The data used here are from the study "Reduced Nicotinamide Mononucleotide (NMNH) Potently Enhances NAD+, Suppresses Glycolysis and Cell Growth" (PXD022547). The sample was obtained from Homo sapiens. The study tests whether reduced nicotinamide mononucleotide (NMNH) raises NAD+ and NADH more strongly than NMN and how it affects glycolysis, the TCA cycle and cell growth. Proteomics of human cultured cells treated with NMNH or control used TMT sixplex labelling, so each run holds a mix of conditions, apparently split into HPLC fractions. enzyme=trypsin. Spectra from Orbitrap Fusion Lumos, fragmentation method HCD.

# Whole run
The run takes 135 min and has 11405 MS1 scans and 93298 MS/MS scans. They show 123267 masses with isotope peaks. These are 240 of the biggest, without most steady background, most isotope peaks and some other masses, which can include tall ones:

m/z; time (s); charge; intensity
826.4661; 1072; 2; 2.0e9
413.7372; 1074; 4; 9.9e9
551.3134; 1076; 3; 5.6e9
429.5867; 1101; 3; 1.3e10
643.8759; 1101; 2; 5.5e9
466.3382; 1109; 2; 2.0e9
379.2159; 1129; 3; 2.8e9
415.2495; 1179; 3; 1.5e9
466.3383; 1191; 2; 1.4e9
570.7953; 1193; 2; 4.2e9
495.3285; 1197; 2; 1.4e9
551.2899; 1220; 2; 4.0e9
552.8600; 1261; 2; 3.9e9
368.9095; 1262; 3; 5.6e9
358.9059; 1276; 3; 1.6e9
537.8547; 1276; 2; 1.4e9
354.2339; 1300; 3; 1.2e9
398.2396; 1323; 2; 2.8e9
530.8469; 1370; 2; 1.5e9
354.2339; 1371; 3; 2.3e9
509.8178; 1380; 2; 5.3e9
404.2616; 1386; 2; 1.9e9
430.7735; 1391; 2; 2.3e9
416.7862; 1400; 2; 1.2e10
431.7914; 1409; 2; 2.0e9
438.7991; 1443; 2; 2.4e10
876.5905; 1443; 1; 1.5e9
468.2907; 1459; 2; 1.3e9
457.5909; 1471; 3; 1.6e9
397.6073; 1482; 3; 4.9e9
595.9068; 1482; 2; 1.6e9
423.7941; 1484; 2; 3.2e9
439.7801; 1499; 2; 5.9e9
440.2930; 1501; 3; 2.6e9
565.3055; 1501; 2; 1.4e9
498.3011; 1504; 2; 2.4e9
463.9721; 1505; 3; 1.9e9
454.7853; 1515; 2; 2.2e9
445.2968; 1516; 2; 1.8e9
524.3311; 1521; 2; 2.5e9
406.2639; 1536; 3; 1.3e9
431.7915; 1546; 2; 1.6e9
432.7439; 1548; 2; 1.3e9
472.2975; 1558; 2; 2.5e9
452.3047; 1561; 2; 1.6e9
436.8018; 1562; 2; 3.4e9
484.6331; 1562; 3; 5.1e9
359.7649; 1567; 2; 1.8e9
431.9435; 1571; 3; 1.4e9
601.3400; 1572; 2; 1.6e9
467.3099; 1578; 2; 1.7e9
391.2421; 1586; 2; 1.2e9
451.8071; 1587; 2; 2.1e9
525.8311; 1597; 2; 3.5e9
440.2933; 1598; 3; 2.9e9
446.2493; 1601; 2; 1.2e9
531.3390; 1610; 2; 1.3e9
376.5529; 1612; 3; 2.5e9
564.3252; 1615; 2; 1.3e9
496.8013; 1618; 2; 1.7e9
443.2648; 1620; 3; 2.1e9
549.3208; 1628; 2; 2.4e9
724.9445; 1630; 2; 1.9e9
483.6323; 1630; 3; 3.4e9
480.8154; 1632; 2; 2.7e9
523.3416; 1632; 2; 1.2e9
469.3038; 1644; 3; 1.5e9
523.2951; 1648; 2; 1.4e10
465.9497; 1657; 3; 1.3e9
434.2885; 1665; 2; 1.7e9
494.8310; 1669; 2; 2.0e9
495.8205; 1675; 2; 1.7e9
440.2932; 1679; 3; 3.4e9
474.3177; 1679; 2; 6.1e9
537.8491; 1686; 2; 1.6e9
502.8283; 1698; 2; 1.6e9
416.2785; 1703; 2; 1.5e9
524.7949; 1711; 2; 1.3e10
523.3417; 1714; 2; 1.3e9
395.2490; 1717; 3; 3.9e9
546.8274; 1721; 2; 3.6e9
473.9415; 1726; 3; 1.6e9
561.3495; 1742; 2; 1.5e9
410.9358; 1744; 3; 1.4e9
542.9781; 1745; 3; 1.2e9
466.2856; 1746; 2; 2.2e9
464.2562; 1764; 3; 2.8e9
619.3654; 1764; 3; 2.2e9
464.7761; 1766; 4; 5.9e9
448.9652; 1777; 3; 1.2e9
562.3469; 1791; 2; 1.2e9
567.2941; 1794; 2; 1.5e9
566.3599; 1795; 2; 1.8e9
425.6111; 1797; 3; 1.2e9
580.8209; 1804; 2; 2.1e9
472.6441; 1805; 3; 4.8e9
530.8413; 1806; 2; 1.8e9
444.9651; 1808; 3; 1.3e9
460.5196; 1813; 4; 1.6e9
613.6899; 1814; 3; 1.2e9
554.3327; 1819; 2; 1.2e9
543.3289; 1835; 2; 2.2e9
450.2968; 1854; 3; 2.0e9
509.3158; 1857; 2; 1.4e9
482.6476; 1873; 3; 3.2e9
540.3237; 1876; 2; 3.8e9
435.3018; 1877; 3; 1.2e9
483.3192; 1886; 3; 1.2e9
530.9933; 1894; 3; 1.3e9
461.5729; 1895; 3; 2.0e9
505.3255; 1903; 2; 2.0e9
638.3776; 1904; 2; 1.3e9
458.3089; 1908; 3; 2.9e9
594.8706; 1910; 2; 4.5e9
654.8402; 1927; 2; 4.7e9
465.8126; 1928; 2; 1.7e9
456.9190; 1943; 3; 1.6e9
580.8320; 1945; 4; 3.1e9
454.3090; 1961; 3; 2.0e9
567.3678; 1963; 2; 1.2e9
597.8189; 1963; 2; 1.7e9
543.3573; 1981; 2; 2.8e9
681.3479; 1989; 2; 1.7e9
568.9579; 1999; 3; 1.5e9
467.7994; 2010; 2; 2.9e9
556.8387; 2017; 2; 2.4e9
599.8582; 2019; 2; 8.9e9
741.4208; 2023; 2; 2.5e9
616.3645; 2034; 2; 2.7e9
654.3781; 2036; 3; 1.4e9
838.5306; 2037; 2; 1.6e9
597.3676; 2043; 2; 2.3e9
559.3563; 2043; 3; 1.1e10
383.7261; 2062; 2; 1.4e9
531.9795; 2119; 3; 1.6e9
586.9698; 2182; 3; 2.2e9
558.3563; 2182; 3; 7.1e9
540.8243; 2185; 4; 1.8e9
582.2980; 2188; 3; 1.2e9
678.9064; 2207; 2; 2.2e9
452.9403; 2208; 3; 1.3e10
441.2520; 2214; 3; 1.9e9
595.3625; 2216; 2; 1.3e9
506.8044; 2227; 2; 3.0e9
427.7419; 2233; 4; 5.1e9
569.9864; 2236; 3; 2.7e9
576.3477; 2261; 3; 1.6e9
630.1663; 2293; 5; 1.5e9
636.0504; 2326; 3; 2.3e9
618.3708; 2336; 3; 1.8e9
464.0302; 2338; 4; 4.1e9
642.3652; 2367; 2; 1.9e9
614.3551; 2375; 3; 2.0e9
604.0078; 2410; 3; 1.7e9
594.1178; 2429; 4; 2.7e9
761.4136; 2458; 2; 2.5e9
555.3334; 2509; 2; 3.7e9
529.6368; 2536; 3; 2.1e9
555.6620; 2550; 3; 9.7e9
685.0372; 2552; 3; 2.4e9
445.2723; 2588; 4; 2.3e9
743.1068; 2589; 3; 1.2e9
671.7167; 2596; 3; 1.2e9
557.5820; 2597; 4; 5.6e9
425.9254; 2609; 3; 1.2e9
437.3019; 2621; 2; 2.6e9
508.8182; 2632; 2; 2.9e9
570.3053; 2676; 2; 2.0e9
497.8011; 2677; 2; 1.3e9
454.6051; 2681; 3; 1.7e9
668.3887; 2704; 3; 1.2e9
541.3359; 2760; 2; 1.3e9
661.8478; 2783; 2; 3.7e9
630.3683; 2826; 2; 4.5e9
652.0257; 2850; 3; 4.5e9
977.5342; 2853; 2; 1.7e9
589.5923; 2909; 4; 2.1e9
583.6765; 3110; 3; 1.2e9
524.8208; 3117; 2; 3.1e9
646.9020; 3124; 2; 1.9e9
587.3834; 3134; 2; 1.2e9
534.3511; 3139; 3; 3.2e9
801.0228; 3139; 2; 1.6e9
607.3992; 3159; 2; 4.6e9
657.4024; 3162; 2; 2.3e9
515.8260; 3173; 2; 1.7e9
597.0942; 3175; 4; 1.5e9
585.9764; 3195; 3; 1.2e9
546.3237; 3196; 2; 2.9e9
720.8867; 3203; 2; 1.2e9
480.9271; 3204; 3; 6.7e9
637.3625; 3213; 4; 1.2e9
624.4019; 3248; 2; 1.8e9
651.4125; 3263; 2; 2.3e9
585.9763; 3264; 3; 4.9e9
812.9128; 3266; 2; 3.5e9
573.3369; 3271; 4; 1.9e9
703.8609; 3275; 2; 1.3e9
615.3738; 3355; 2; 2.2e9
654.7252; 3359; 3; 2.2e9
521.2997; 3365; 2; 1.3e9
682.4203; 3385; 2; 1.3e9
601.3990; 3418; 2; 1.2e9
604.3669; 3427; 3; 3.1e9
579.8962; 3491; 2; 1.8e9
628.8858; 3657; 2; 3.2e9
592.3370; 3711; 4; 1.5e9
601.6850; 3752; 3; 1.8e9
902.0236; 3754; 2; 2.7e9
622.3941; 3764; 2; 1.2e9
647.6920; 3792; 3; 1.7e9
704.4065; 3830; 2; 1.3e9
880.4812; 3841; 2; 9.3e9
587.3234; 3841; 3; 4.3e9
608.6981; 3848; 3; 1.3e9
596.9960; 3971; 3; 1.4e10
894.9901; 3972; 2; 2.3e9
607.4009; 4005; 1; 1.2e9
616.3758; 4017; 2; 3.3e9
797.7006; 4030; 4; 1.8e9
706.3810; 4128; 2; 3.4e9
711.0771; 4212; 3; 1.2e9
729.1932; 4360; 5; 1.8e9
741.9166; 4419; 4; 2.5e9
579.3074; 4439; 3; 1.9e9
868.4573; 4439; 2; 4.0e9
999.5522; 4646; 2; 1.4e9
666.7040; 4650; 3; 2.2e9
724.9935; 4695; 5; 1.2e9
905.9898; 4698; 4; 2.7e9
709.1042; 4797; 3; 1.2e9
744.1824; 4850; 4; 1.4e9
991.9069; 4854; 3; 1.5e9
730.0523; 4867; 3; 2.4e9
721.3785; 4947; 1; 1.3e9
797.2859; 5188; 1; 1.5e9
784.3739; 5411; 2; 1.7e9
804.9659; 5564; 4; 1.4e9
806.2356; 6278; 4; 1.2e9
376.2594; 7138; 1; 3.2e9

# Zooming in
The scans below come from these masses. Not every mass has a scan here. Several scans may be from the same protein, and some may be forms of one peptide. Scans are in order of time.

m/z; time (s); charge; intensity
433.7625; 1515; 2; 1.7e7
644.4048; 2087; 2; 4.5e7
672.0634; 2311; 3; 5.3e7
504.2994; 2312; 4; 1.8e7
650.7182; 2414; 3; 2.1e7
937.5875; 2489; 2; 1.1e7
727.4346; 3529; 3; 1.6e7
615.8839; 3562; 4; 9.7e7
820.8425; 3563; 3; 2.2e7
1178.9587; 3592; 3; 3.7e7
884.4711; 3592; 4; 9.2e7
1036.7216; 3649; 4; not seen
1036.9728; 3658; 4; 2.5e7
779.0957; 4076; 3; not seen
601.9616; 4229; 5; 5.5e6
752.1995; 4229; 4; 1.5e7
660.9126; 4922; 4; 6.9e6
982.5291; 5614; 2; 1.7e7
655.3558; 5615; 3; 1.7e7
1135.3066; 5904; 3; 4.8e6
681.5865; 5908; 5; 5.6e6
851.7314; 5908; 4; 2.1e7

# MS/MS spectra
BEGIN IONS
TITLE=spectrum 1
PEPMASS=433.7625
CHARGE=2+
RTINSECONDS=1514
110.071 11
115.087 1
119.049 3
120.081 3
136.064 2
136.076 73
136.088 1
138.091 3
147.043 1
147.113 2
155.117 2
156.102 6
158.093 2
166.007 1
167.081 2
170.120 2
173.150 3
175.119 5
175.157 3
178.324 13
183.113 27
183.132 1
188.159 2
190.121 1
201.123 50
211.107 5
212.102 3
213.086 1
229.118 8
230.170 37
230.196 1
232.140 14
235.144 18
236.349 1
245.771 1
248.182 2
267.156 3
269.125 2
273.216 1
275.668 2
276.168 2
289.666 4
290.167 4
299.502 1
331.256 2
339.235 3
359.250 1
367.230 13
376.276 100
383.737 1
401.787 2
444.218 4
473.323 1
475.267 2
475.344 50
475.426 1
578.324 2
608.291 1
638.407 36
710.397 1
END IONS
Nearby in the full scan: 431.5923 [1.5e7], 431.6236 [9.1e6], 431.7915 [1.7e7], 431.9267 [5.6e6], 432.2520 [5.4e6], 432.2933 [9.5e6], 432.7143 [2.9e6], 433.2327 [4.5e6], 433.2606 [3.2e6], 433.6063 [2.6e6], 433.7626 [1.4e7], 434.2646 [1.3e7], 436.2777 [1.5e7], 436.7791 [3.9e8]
Best candidate: none found

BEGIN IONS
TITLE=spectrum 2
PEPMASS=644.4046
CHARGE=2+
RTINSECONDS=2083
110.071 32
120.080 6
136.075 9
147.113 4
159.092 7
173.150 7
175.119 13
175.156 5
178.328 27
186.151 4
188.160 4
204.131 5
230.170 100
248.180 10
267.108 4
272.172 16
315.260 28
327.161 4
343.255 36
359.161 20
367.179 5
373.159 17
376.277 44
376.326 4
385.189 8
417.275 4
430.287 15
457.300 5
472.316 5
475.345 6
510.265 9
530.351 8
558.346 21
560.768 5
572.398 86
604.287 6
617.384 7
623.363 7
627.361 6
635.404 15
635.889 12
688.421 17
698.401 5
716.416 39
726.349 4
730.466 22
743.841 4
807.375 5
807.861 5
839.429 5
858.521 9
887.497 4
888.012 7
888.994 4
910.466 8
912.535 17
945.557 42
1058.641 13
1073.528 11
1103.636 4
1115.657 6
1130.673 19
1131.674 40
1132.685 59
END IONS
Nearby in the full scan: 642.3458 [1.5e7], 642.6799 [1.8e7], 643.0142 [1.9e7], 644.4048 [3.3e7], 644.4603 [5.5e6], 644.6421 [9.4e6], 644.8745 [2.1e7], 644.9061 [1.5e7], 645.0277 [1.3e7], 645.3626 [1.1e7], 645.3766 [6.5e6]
Best candidate: [+229.1629]-ISQSAPVK[+229.1629]
Probability correct: 0.99
Peaks accounted for: cleaved tag 230.170 | a1 315.260 | b1 343.255 | y1 376.277 | b2 430.287 | y2 475.345 | a3 530.351 | b3 558.346 | y3 572.398 | b4-H2O 627.361 | parent-H2O++ 635.404 | parent-NH3++ 635.889 | a5 688.421 | b5-H2O 698.401 | b5 716.416 | y5 730.466 | y6 858.521 | b7 912.535 | y7 945.557

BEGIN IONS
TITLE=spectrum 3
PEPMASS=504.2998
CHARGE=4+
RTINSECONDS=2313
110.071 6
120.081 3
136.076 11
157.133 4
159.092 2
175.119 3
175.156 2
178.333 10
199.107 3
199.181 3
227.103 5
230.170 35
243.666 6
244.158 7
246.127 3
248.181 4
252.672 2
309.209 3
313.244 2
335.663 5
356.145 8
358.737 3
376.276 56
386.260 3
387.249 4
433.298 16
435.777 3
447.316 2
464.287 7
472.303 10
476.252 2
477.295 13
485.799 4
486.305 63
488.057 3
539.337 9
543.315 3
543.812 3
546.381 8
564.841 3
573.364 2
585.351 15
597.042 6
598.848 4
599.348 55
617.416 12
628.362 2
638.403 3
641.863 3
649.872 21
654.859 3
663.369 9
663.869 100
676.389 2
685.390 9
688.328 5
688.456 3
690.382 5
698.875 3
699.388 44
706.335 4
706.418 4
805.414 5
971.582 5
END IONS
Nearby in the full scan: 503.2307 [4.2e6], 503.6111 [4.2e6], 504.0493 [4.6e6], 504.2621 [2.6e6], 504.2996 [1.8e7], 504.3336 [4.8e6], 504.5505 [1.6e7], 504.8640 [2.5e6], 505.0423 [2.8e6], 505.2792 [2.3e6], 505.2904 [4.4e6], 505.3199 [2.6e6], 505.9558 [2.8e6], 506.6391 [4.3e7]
Best candidate: [+229.1629]-EK[+229.1629]GPTPEEAIQK[+229.1629]
Probability correct: 0.99
Peaks accounted for: PT internal 199.107 | PE internal 227.103 | cleaved tag 230.170 | y2-NH3++ 244.158 | y2++ 252.672 | y3++ 309.209 | PEE internal 356.145 | b2++ 358.737 | y1 376.276 | b3++ 387.249 | b4++ 435.777 | b5-H2O++ 477.295 | b5++ 486.305 | b7++ 599.348 | y3 617.416 | y10++ 649.872 | b8-H2O++ 654.859 | b8++ 663.869 | y4 688.456 | b9-H2O++ 690.382 | b9++ 699.388 | b5 971.582

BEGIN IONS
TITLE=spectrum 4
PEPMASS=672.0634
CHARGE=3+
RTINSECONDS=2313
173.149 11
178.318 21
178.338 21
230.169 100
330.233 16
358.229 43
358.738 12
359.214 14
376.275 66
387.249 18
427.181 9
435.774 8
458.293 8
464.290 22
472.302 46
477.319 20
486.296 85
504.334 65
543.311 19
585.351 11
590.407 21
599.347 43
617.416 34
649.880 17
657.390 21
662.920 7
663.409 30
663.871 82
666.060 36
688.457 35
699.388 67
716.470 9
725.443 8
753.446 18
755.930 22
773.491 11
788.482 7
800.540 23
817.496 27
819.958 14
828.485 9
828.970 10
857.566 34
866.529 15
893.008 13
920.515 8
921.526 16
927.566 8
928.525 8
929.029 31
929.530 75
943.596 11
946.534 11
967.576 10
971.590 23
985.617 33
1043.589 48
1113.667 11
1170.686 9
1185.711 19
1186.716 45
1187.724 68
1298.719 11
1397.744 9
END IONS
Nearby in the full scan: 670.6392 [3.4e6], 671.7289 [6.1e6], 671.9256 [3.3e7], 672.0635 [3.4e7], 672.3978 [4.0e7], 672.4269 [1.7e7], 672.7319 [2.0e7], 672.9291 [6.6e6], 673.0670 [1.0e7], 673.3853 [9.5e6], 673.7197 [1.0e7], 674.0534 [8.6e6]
The same neutral mass as scan 3, in a different charge state and at about the same time. The peaks in common include scan 3's b5, b5++, b7++, b8++, b9++, y1, y3 and y4.
Best candidate: [+229.1629]-EK[+229.1629]GPTPEEAIQK[+229.1629]
Probability correct: 0.99
Peaks accounted for: cleaved tag 230.169 | b2++ 358.738 | b1 359.214 | y1 376.275 | b3++ 387.249 | PEEA internal 427.181 | b4++ 435.774 | b5++ 486.296 | y2 504.334 | b7++ 599.347 | y3 617.416 | b8++ 663.871 | parent-H2O+++ 666.060 | y4 688.457 | b9++ 699.388 | b2 716.470 | b10++ 755.930 | b3 773.491 | y5 817.496 | b11++ 819.958 | y11++ 828.485 | y6-H2O 928.525 | a5 943.596 | y6 946.534 | b5 971.590 | y7 1043.589 | y10 1298.719
Likely interfering peptide: [+229.1629]-QQGPILTK[+229.1629] (2+, m/z 671.93): b3 543.311 | y3 590.407 | b5 753.446 | y5 800.540 | y6 857.566 | b6 866.529 | b7 967.576 | y7 985.617

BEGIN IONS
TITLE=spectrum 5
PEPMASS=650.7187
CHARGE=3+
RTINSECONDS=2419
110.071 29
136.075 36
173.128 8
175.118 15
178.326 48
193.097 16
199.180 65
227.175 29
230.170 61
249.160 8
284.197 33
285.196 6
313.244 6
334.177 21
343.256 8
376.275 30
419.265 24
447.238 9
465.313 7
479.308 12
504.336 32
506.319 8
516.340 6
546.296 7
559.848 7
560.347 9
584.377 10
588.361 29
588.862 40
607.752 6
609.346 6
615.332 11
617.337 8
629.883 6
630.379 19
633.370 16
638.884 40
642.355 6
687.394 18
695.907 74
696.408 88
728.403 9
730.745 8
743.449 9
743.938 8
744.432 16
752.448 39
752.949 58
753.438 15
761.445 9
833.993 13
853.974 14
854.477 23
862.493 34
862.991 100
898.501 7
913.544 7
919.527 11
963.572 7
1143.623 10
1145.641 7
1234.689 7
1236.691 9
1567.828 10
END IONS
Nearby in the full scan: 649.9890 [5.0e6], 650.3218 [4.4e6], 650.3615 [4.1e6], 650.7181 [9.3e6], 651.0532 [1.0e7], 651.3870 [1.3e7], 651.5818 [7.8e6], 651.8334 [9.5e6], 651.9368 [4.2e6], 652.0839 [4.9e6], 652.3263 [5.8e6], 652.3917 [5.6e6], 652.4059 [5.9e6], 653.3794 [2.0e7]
Best candidate: ILGYINTGK[+229.1629]QEGAK[+229.1629]
Probability correct: 0.99
Peaks accounted for: Y immonium 136.075 | a2 199.180 | b2 227.175 | cleaved tag 230.170 | b3 284.197 | LGY internal 334.177 | y1 376.275 | y3 504.336 | y6++ 559.848 | b5 560.347 | y7++ 588.361 | y7++ 13C 588.862 | y8-H2O++ 629.883 | y8-NH3++ 630.379 | y4 633.370 | y8++ 638.884 | y9-NH3++ 687.394 | y9++ 695.907 | y9++ 13C 696.408 | y10-H2O++ 743.449 | y10-NH3++ 743.938 | y10++ 752.448 | y10++ 13C 752.949 | y5 761.445 | y11++ 833.993 | y12-NH3++ 853.974 | y12-NH3++ 13C 854.477 | y12++ 862.493

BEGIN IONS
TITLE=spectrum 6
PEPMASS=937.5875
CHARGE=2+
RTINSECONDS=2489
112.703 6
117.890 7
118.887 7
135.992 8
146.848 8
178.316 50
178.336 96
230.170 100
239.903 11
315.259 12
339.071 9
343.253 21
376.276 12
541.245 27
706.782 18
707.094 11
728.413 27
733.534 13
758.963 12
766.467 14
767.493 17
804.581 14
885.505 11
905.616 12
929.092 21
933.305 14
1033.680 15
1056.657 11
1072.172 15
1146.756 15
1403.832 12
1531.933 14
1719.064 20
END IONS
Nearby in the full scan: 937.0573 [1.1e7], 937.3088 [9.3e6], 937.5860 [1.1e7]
Best candidate: [+229.1629]-IQQELQTAK[+229.1629]K[+229.1629]
Probability correct: 0.99
Peaks accounted for: cleaved tag 230.170 | a1 315.259 | b1 343.253 | y1 376.276 | b4 728.413 | y2 733.534 | y9++ 766.467 | y3 804.581 | y4 905.616 | parent-NH3++ 929.092 | y5 1033.680 | y6 1146.756 | y9 1531.933

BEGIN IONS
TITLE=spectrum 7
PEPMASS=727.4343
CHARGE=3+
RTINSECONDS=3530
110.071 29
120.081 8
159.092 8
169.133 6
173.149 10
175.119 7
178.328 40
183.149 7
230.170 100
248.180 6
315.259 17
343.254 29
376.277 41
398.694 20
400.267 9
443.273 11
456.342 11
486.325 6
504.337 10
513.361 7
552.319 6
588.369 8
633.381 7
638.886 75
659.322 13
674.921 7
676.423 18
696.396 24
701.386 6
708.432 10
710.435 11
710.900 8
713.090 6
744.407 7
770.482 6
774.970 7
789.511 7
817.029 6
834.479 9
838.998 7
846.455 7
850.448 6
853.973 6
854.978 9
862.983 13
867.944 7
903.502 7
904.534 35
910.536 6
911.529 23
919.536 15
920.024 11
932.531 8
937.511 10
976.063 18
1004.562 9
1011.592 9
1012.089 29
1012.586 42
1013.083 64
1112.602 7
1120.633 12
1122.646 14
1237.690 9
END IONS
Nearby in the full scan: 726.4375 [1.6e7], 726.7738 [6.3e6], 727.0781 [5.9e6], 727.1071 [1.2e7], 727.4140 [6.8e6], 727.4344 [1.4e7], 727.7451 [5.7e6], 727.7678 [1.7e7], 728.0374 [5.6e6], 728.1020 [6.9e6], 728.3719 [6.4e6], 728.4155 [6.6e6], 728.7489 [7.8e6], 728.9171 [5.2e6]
Relative to scan 5, this peptide measures about 230.15 Da heavier. Shared peaks include that scan's y1, y3, y4, y7++ and y8++.
Best candidate: [+229.1629]-ILGYIN[+0.9840]TGK[+229.1629]QEGAK[+229.1629]
Probability correct: 0.99
Peaks accounted for: cleaved tag 230.170 | a1 315.259 | b1 343.254 | y1 376.277 | b2 456.342 | y3-H2O 486.325 | y3 504.337 | b3 513.361 | y7++ 588.369 | y4 633.381 | y8++ 638.886 | b4 676.423 | y9++ 696.396 | b9++ 710.435 | y5-NH3 744.407 | b5 789.511 | y11++ 834.479 | b11++ 838.998 | y12-H2O++ 853.973 | y12++ 862.983 | b6 904.534 | y13-H2O++ 910.536 | y13++ 919.536

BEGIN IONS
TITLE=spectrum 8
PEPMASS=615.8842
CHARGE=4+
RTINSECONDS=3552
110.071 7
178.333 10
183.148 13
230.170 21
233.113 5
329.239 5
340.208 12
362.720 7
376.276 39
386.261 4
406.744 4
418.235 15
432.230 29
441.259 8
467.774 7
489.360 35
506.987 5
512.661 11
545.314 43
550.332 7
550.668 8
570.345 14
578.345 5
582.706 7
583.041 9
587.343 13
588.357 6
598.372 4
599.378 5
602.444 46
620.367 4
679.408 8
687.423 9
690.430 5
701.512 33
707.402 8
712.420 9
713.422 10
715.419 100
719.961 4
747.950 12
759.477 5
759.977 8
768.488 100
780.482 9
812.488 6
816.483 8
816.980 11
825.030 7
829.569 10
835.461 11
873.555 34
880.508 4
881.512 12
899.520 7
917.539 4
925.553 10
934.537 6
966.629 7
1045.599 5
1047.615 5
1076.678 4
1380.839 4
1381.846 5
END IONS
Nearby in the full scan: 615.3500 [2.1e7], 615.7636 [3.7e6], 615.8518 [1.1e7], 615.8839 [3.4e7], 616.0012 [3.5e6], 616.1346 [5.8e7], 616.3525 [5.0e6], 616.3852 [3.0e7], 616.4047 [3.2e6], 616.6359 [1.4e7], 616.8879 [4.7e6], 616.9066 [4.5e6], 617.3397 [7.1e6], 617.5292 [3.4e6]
Best candidate: [+229.1629]-SDIAVPIPK[+229.1629]DHQVLIK[+229.1629]
Probability correct: 0.99
Peaks accounted for: H immonium 110.071 | cleaved tag 230.170 | y1 376.276 | b2 432.230 | y2 489.360 | y9+++ 512.661 | b3 545.314 | PK[+229.1629]D internal 570.345 | y11+++ 582.706 | y11+++ 13C 583.041 | b12+++ 587.343 | y3 602.444 | b13+++ 620.367 | a5 687.423 | b9++ 690.430 | y4 701.512 | PK[+229.1629]DH internal 707.402 | b5 715.419 | y8++ 719.961 | b10++ 747.950 | y9-H2O++ 759.477 | y9-NH3++ 759.977 | y9++ 768.488 | PIPK[+229.1629]D internal 780.482 | b11++ 816.483 | b11++ 13C 816.980 | y10++ 825.030 | y5 829.569 | PK[+229.1629]DHQ internal 835.461 | y11++ 873.555 | b12++ 880.508 | PIPK[+229.1629]DH internal 917.539 | b7 925.553 | y6 966.629

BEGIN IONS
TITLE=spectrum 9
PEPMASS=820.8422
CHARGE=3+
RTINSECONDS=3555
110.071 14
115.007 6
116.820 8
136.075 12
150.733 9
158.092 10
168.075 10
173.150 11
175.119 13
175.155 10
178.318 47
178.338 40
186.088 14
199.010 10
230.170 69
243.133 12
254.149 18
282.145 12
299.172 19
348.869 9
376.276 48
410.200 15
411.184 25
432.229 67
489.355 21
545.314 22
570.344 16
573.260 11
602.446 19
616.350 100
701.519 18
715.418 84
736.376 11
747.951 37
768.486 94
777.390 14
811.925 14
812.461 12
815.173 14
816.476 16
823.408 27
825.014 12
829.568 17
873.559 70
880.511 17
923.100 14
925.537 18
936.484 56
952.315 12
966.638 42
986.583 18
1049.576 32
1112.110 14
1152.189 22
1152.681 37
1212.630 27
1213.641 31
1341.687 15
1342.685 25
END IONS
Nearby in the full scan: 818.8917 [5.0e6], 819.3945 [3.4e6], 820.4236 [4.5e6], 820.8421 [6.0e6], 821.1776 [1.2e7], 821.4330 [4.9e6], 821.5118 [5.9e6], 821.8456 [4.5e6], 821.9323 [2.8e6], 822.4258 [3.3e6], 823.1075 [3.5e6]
Same neutral mass as scan 8, at another charge and at about the same time. The peaks in common include scan 8's y2, y3, y4, y5, y6, y9++, y10++ and y11++.
Best candidate: [+229.1629]-SDIAVPIPK[+229.1629]DHQVLIK[+229.1629]
Probability correct: 0.99
Peaks accounted for: H immonium 110.071 | cleaved tag 230.170 | y1 376.276 | b2 432.229 | y2 489.355 | b3 545.314 | PK[+229.1629]D internal 570.344 | y3 602.446 | b4 616.350 | y4 701.519 | b5 715.418 | b10++ 747.951 | y9++ 768.486 | b6 812.461 | parent-NH3+++ 815.173 | b11++ 816.476 | y10++ 825.014 | y5 829.568 | y11++ 873.559 | b12++ 880.511 | y12++ 923.100 | b7 925.537 | y6 966.638 | b14++ 986.583

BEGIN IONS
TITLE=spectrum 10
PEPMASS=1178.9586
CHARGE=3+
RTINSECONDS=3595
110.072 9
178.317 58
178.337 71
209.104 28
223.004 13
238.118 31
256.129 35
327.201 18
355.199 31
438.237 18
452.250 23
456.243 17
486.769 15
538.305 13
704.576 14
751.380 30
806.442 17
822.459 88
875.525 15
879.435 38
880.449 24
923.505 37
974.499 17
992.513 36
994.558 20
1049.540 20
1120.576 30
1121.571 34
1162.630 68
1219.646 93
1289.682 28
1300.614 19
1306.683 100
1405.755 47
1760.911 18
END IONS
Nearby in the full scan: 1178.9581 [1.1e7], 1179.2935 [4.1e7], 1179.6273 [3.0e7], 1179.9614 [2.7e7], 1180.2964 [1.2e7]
Best candidate: AHSSPASLQLGAVSPGTLTPTGVVSGPAATPTAQHLR
Probability correct: 0.90
Peaks accounted for: H immonium 110.072 | b2 209.104 | SPA-H2O internal 238.118 | SPA internal 256.129 | AVSP internal 355.199 | PAATP internal 438.237 | b8 751.380 | y7 822.459 | b9 879.435 | y8 923.505 | b10-H2O 974.499 | b10 992.513 | y9 994.558 | b11 1049.540 | b12 1120.576 | b12 13C 1121.571 | y11 1162.630 | b13 1219.646 | b14 1306.683 | y14 1405.755

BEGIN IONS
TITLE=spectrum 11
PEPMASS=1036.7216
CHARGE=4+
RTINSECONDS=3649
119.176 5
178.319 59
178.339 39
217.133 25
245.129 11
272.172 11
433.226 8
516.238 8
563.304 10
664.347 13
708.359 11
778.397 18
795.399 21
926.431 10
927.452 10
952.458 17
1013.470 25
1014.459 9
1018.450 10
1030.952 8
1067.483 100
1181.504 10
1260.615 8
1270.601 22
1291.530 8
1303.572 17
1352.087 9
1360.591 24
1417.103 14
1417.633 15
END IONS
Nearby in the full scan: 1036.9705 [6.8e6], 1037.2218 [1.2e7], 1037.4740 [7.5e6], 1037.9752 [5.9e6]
Best candidate: [+229.1629]-TMTTNSSDPFLNSGTYHSRDESTDSGLSMSSYSVPR
Probability correct: 0.90
Peaks accounted for: PF-CO internal 217.133 | PF internal 245.129 | y2 272.172 | b3 563.304 | b4 664.347 | y6 708.359 | b5 778.397 | y7 795.399 | y8 926.431 | b7 952.458 | y9 1013.470 | y19++ 1030.952 | b8 1067.483 | y12 1270.601 | y24++ 1303.572 | y25-NH3++ 1352.087 | y25++ 1360.591

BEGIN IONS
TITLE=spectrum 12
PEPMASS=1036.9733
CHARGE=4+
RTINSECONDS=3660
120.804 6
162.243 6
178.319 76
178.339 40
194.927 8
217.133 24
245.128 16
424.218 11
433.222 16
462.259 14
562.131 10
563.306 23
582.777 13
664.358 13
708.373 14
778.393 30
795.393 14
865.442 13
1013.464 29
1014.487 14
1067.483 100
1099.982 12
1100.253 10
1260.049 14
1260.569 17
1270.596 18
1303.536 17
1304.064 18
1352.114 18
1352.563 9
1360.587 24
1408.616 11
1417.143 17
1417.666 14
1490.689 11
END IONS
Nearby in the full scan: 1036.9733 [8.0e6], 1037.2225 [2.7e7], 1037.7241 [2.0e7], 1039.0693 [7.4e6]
Best candidate: [+229.1629]-TMTTNSSDPFLNSGTYHSRDESTDSGLSMSSYSVPR via the M+1 peak
Probability correct: 0.90
Peaks accounted for: PF-CO internal 217.133 | PF internal 245.128 | b2 462.259 | b3 563.306 | b4 664.358 | y6 708.373 | b5 778.393 | y7 795.393 | b6 865.442 | y9 1013.464 | b8 1067.483 | y23++ 1260.049 | y12 1270.596 | y25++ 1360.587 | y26-NH3++ 1408.616 | y26++ 1417.143 | y27++ 1490.689

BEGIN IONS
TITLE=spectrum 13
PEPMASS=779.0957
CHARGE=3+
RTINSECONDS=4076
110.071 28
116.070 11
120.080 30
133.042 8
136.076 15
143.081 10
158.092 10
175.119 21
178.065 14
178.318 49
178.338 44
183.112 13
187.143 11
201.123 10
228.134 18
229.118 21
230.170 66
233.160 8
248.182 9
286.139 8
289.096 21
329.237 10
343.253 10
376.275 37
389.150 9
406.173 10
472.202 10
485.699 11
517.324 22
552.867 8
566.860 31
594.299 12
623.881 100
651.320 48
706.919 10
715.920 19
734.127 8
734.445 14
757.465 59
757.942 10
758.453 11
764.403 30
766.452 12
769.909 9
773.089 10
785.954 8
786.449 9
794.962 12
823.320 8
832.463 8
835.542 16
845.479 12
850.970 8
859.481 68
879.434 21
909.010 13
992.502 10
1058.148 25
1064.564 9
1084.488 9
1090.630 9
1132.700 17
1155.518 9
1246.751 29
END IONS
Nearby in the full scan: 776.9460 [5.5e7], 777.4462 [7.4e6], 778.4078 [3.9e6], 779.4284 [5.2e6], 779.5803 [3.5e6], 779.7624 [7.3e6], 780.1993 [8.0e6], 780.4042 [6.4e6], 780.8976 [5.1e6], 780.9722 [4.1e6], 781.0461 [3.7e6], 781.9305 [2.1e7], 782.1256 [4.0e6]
Best candidate: [+229.1629]-K[+229.1629]TFPTVNPSTGEVIC[+57.0215]QV
Probability correct: 0.99
Peaks accounted for: F immonium 120.080 | C(cam) immonium 133.042 | y2-H2O 228.134 | y2-NH3 229.118 | cleaved tag 230.170 | PST internal 286.139 | y3-NH3 389.150 | y3 406.173 | PSTGE internal 472.202 | b5++ 517.324 | b6++ 566.860 | b7++ 623.881 | b9-H2O++ 706.919 | b9++ 715.920 | b10-NH3++ 757.942 | b10++ 766.452 | parent-H2O+++ 773.089 | b11-H2O++ 785.954 | b11-NH3++ 786.449 | b11++ 794.962 | b3 835.542 | b12-NH3++ 850.970 | b12++ 859.481 | b13++ 909.010 | b6 1132.700 | b7 1246.751

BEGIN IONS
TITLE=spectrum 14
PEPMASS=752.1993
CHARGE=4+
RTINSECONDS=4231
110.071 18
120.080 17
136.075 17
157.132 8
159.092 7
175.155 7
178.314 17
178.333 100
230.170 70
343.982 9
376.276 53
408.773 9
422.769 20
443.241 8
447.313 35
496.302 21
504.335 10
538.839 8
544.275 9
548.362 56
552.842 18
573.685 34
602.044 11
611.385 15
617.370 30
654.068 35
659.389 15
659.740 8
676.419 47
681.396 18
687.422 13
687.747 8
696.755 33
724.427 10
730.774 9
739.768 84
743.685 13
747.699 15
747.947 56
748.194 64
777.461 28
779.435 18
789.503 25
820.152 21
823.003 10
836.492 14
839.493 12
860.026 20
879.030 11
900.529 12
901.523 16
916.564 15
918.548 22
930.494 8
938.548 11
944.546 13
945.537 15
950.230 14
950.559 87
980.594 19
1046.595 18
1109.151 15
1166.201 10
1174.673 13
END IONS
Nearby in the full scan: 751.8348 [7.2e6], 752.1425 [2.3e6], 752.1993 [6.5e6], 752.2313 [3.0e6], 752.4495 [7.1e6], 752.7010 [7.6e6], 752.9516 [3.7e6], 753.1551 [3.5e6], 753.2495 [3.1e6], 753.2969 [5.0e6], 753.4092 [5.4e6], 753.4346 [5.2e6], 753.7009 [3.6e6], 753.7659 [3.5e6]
Best candidate: [+229.1629]-K[+229.1629]QEFLEQK[+229.1629]IQQELQTAK[+229.1629]
Probability correct: 0.99
Peaks accounted for: F immonium 120.080 | cleaved tag 230.170 | y1 376.276 | b3++ 422.769 | y2 447.313 | b4++ 496.302 | y3 548.362 | b5++ 552.842 | b8+++ 573.685 | b9+++ 611.385 | b6++ 617.370 | b10+++ 654.068 | y4-NH3 659.389 | y4 676.419 | b7++ 681.396 | b11+++ 696.755 | b12+++ 739.768 | parent-H2O++++ 747.699 | parent-NH3++++ 747.947 | parent-NH3++++ 13C 748.194 | b13+++ 777.461 | y5 789.503 | b14+++ 820.152 | y10++ 823.003 | b8++ 860.026 | y6-H2O 900.529 | y6-NH3 901.523 | b9++ 916.564 | y6 918.548 | b10++ 980.594 | y7 1046.595 | b12++ 1109.151 | y8 1174.673

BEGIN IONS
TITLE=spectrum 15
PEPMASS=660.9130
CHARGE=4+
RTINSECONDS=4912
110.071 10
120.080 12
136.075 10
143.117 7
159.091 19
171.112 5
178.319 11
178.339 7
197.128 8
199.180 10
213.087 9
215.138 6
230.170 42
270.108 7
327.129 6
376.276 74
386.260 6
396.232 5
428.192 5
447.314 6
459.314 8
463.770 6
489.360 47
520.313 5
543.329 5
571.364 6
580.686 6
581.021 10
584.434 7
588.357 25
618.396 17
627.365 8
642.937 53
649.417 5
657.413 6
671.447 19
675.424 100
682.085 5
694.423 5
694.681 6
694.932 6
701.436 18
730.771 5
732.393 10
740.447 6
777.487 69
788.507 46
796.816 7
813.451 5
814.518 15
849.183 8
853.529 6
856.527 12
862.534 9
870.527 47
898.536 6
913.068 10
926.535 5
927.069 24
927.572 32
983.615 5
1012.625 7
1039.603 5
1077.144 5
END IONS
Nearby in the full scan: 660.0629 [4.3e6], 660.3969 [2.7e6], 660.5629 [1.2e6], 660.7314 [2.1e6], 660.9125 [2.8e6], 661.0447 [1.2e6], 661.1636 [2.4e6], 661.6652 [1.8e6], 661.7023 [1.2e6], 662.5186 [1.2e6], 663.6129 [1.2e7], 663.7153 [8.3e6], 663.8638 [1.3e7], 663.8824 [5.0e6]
Best candidate: TK[+229.1629]EILLK[+229.1629]GPDWILGEIK[+229.1629]
Probability correct: 0.99
Peaks accounted for: LG-CO internal 143.117 | W immonium 159.091 | LG internal 171.112 | PD internal 213.087 | cleaved tag 230.170 | GPD internal 270.108 | y1 376.276 | b2 459.314 | y2 489.360 | b11+++ 580.686 | b11+++ 13C 581.021 | LLK[+229.1629] internal 584.434 | b3 588.357 | y3 618.396 | K[+229.1629]GPD internal 627.365 | b7++ 642.937 | y4-H2O 657.413 | b8++ 671.447 | y4 675.424 | b4 701.436 | b10++ 777.487 | y5 788.507 | b5 814.518 | b11++ 870.527 | b12++ 927.069 | b12++ 13C 927.572 | b13++ 983.615

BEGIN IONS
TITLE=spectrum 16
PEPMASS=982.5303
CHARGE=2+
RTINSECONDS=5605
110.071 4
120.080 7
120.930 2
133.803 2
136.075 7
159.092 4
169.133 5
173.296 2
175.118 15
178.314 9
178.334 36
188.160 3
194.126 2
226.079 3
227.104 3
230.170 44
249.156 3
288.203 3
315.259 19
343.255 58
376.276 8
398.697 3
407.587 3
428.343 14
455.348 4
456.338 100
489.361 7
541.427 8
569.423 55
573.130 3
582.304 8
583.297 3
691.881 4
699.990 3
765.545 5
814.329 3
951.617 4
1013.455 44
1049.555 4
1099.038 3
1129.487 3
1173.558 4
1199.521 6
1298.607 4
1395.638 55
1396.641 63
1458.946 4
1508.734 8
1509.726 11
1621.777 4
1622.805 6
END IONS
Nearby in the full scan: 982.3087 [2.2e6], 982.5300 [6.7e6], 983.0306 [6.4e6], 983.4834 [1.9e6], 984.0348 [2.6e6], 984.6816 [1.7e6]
Best candidate: [+229.1629]-LLIPVADGMNEMYLR
Probability correct: 0.99
Peaks accounted for: Y immonium 136.075 | y1 175.118 | cleaved tag 230.170 | y2 288.203 | a1 315.259 | b1 343.255 | a2 428.343 | b2 456.338 | a3 541.427 | b3 569.423 | y4 582.304 | b5 765.545 | b7 951.617 | y8 1013.455 | y10 1199.521 | y12 1395.638 | y12 13C 1396.641 | y13 1508.734 | y13 13C 1509.726

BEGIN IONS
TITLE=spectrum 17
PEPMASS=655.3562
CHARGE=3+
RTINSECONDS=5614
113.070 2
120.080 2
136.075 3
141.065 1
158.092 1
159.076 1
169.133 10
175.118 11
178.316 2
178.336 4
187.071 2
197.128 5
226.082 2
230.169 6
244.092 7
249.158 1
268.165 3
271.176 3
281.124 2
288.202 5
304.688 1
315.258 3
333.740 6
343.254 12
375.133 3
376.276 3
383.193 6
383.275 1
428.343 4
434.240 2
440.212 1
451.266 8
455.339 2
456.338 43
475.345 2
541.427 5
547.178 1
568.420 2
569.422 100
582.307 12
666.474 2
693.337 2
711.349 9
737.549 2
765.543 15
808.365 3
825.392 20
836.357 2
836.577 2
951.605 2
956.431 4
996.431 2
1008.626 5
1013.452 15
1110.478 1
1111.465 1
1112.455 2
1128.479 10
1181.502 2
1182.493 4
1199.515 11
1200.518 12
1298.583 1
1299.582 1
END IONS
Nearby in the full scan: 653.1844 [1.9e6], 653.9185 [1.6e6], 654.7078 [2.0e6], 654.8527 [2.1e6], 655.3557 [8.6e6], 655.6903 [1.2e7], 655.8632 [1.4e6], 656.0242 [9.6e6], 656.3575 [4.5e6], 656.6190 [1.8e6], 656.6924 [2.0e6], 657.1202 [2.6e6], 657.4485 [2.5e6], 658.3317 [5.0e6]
The same neutral mass as scan 16, at another charge and at about the same time. Shared peaks include that scan's b3, b5, b7, y1, y2, y4, y8 and y10.
Best candidate: [+229.1629]-LLIPVADGMNEMYLR
Probability correct: 0.99
Peaks accounted for: Y immonium 136.075 | y1-NH3 158.092 | AD-CO internal 159.076 | PV-CO internal 169.133 | y1 175.118 | AD internal 187.071 | PV internal 197.128 | NE-H2O internal 226.082 | cleaved tag 230.169 | NE internal 244.092 | PVA internal 268.165 | y2-NH3 271.176 | y2 288.202 | a1 315.258 | b1 343.254 | MNE internal 375.133 | PVAD internal 383.193 | a2 428.343 | y3-NH3 434.240 | PVADG internal 440.212 | y3 451.266 | b2 456.338 | a3 541.427 | b3 569.422 | y4 582.307 | b4 666.474 | y5-H2O 693.337 | y5 711.349 | a5 737.549 | b5 765.543 | y6-NH3 808.365 | y6 825.392 | b6 836.577 | b7 951.605 | y7 956.431 | y8-NH3 996.431 | b8 1008.626 | y8 1013.452 | y9-H2O 1110.478 | y9 1128.479 | y10-H2O 1181.502 | y10-NH3 1182.493 | y10 1199.515 | y10 13C 1200.518 | y11 1298.583 | y11 13C 1299.582

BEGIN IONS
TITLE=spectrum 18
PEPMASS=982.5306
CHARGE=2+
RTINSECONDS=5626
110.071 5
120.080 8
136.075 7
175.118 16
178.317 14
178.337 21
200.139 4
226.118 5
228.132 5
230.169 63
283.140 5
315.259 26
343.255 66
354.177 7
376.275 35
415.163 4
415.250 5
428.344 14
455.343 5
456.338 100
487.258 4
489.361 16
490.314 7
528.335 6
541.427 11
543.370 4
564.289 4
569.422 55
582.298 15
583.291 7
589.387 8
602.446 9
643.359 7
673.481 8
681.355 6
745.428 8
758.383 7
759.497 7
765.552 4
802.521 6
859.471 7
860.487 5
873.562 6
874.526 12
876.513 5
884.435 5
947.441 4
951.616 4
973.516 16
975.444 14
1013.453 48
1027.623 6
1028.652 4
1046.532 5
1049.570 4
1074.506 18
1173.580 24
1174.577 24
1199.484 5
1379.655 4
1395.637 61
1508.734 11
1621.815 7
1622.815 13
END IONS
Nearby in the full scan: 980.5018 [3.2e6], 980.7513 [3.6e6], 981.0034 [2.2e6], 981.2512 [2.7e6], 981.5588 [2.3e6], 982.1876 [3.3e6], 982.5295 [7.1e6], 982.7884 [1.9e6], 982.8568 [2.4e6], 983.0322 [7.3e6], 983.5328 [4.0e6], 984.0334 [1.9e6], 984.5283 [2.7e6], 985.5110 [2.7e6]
The same neutral mass as scan 17, in a different charge state and at about the same time. The peaks in common include scan 17's b1, b2, b3, b5, b7, y1, y4 and y8.
Best candidate: [+229.1629]-LLIPVADGMNEMYLR
Probability correct: 0.99
Peaks accounted for: Y immonium 136.075 | y1 175.118 | cleaved tag 230.169 | a1 315.259 | b1 343.255 | a2 428.344 | b2 456.338 | a3 541.427 | b3 569.422 | y4 582.298 | b5 765.552 | b7 951.616 | parent-H2O++ 973.516 | y8 1013.453 | y12 1395.637 | y13 1508.734 | y14 1621.815 | y14 13C 1622.815

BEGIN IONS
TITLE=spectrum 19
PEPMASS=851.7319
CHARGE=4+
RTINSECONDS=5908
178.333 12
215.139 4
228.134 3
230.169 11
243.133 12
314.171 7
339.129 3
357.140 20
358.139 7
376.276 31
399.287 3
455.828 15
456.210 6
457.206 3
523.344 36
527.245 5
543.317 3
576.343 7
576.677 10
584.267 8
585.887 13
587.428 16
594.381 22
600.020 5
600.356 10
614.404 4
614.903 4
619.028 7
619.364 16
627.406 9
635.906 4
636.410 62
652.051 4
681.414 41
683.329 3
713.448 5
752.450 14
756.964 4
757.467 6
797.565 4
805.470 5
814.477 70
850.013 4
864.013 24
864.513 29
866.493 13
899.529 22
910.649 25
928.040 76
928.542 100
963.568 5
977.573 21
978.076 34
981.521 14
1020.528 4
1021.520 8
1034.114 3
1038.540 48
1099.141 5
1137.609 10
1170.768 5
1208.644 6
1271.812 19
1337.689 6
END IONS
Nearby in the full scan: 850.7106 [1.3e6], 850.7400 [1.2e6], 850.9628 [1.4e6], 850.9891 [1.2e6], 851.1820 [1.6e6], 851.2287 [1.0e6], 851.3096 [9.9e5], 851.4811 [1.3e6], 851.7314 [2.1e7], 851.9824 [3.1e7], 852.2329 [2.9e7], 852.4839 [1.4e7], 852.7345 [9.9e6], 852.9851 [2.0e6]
Best candidate: [+229.1629]-K[+229.1629]PLLPYTPGSDVAGVIEAVGDNASAFK[+229.1629]
Probability correct: 0.99
Peaks accounted for: IE-CO internal 215.139 | VAG internal 228.134 | cleaved tag 230.169 | IE internal 243.133 | IEA internal 314.171 | PGSD internal 357.140 | y1 376.276 | b3++ 399.287 | b4++ 455.828 | PGSDV internal 456.210 | y2 523.344 | PGSDVA internal 527.245 | b6++ 585.887 | b1 587.428 | y3 594.381 | b7-H2O++ 627.406 | b7++ 636.410 | y4 681.414 | b9++ 713.448 | y5 752.450 | b10++ 756.964 | b10++ 13C 757.467 | b3 797.565 | b11-H2O++ 805.470 | b11++ 814.477 | b12++ 864.013 | b12++ 13C 864.513 | y6 866.493 | b13++ 899.529 | b4 910.649 | b14++ 928.040 | b14++ 13C 928.542 | b15++ 977.573 | b15++ 13C 978.076 | y7 981.521 | y8-H2O 1020.528 | y8-NH3 1021.520 | b16++ 1034.114 | y8 1038.540 | y9 1137.609 | b6 1170.768 | y10 1208.644 | b7 1271.812 | y11 1337.689

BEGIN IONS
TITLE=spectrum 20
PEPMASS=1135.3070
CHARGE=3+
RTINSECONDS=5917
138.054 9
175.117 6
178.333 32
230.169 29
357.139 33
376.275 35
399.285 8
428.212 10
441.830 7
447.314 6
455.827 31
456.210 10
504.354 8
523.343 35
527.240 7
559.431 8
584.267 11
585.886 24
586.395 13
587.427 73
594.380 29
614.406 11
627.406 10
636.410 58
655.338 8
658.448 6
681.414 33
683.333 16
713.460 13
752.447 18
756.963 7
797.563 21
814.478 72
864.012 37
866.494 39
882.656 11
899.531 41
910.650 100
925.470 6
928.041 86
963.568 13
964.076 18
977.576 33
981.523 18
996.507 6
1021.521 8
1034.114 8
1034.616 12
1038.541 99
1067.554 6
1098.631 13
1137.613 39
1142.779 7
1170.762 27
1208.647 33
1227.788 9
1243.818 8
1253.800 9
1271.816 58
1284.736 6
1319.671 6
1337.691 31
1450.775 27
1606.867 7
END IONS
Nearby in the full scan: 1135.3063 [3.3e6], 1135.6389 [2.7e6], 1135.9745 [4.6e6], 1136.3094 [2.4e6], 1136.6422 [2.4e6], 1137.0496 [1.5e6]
Same neutral mass as scan 19, in a different charge state and at about the same time. Shared peaks include scan 19's y4, y5, y6, y7, y8, y9, y10 and y11.
Best candidate: [+229.1629]-K[+229.1629]PLLPYTPGSDVAGVIEAVGDNASAFK[+229.1629]
Probability correct: 0.99
Peaks accounted for: cleaved tag 230.169 | PGSD internal 357.139 | y1 376.275 | b3++ 399.285 | b4-NH3++ 447.314 | b4++ 455.827 | PGSDV internal 456.210 | b5++ 504.354 | y2 523.343 | a1 559.431 | b6++ 585.886 | b1 587.427 | y3 594.380 | b7-H2O++ 627.406 | b7++ 636.410 | y4 681.414 | y5 752.447 | b10++ 756.963 | b3 797.563 | b11++ 814.478 | b12++ 864.012 | y6 866.494 | a4 882.656 | b13++ 899.531 | b4 910.650 | b14++ 928.041 | b15++ 977.576 | y7 981.523 | y8-NH3 1021.521 | b16++ 1034.114 | b16++ 13C 1034.616 | y8 1038.541 | b17++ 1098.631 | y9 1137.613 | b6 1170.762 | y10 1208.647 | a7 1243.818 | b7-H2O 1253.800 | b7 1271.816 | y11-H2O 1319.671 | y11 1337.691 | y12 1450.775 | y14 1606.867

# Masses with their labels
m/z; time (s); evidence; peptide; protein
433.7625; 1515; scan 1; unknown; -
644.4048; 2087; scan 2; [+229.1629]-ISQSAPVK[+229.1629]; YAP1
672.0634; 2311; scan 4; [+229.1629]-EK[+229.1629]GPTPEEAIQK[+229.1629]; CHMP4A
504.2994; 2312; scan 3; [+229.1629]-EK[+229.1629]GPTPEEAIQK[+229.1629]; CHMP4A
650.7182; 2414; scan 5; ILGYINTGK[+229.1629]QEGAK[+229.1629]; ALDH2
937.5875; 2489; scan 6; [+229.1629]-IQQELQTAK[+229.1629]K[+229.1629]; CHMP4A
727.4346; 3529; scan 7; [+229.1629]-ILGYIN[+0.9840]TGK[+229.1629]QEGAK[+229.1629]; ALDH2
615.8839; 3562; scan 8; [+229.1629]-SDIAVPIPK[+229.1629]DHQVLIK[+229.1629]; CRYZ
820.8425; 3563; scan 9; [+229.1629]-SDIAVPIPK[+229.1629]DHQVLIK[+229.1629]; CRYZ
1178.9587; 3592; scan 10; AHSSPASLQLGAVSPGTLTPTGVVSGPAATPTAQHLR; YAP1
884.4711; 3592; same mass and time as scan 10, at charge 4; AHSSPASLQLGAVSPGTLTPTGVVSGPAATPTAQHLR; YAP1
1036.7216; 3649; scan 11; [+229.1629]-TMTTNSSDPFLNSGTYHSRDESTDSGLSMSSYSVPR; YAP1
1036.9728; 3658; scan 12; [+229.1629]-TMTTNSSDPFLNSGTYHSRDESTDSGLSMSSYSVPR via the M+1 peak; YAP1
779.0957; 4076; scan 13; [+229.1629]-K[+229.1629]TFPTVNPSTGEVIC[+57.0215]QV; ALDH2
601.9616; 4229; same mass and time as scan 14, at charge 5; [+229.1629]-K[+229.1629]QEFLEQK[+229.1629]IQQELQTAK[+229.1629]; CHMP4A
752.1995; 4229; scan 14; [+229.1629]-K[+229.1629]QEFLEQK[+229.1629]IQQELQTAK[+229.1629]; CHMP4A
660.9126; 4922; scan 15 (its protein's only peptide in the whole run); TK[+229.1629]EILLK[+229.1629]GPDWILGEIK[+229.1629]; NDUFV1 (rests on one peptide)
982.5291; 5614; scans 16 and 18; [+229.1629]-LLIPVADGMNEMYLR; FERMT1
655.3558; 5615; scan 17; [+229.1629]-LLIPVADGMNEMYLR; FERMT1
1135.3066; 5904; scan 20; [+229.1629]-K[+229.1629]PLLPYTPGSDVAGVIEAVGDNASAFK[+229.1629]; CRYZ
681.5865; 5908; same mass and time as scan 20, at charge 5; [+229.1629]-K[+229.1629]PLLPYTPGSDVAGVIEAVGDNASAFK[+229.1629]; CRYZ
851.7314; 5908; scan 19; [+229.1629]-K[+229.1629]PLLPYTPGSDVAGVIEAVGDNASAFK[+229.1629]; CRYZ

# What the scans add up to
- Scans 2, 10, 11 and 12: 3 peptides of Transcriptional coactivator YAP1 (YAP1, P46937). These scans cover residues 125-161, 273-280 and 376-411 of its 504 residues.
- Scans 3, 4, 6 and 14: 3 peptides of Charged multivesicular body protein 4a (CHMP4A, Q9BY43). These scans cover residues 14-25 and 36-53 of its 222 residues.
- Scans 5, 7 and 13: 2 peptides of Aldehyde dehydrogenase, mitochondrial (ALDH2, P05091). These scans cover residues 52-68 and 370-383 of its 517 residues.
- Scans 8, 9, 19 and 20: 2 peptides of Quinone oxidoreductase (CRYZ, Q08257). These scans cover residues 26-41 and 62-88 of its 329 residues.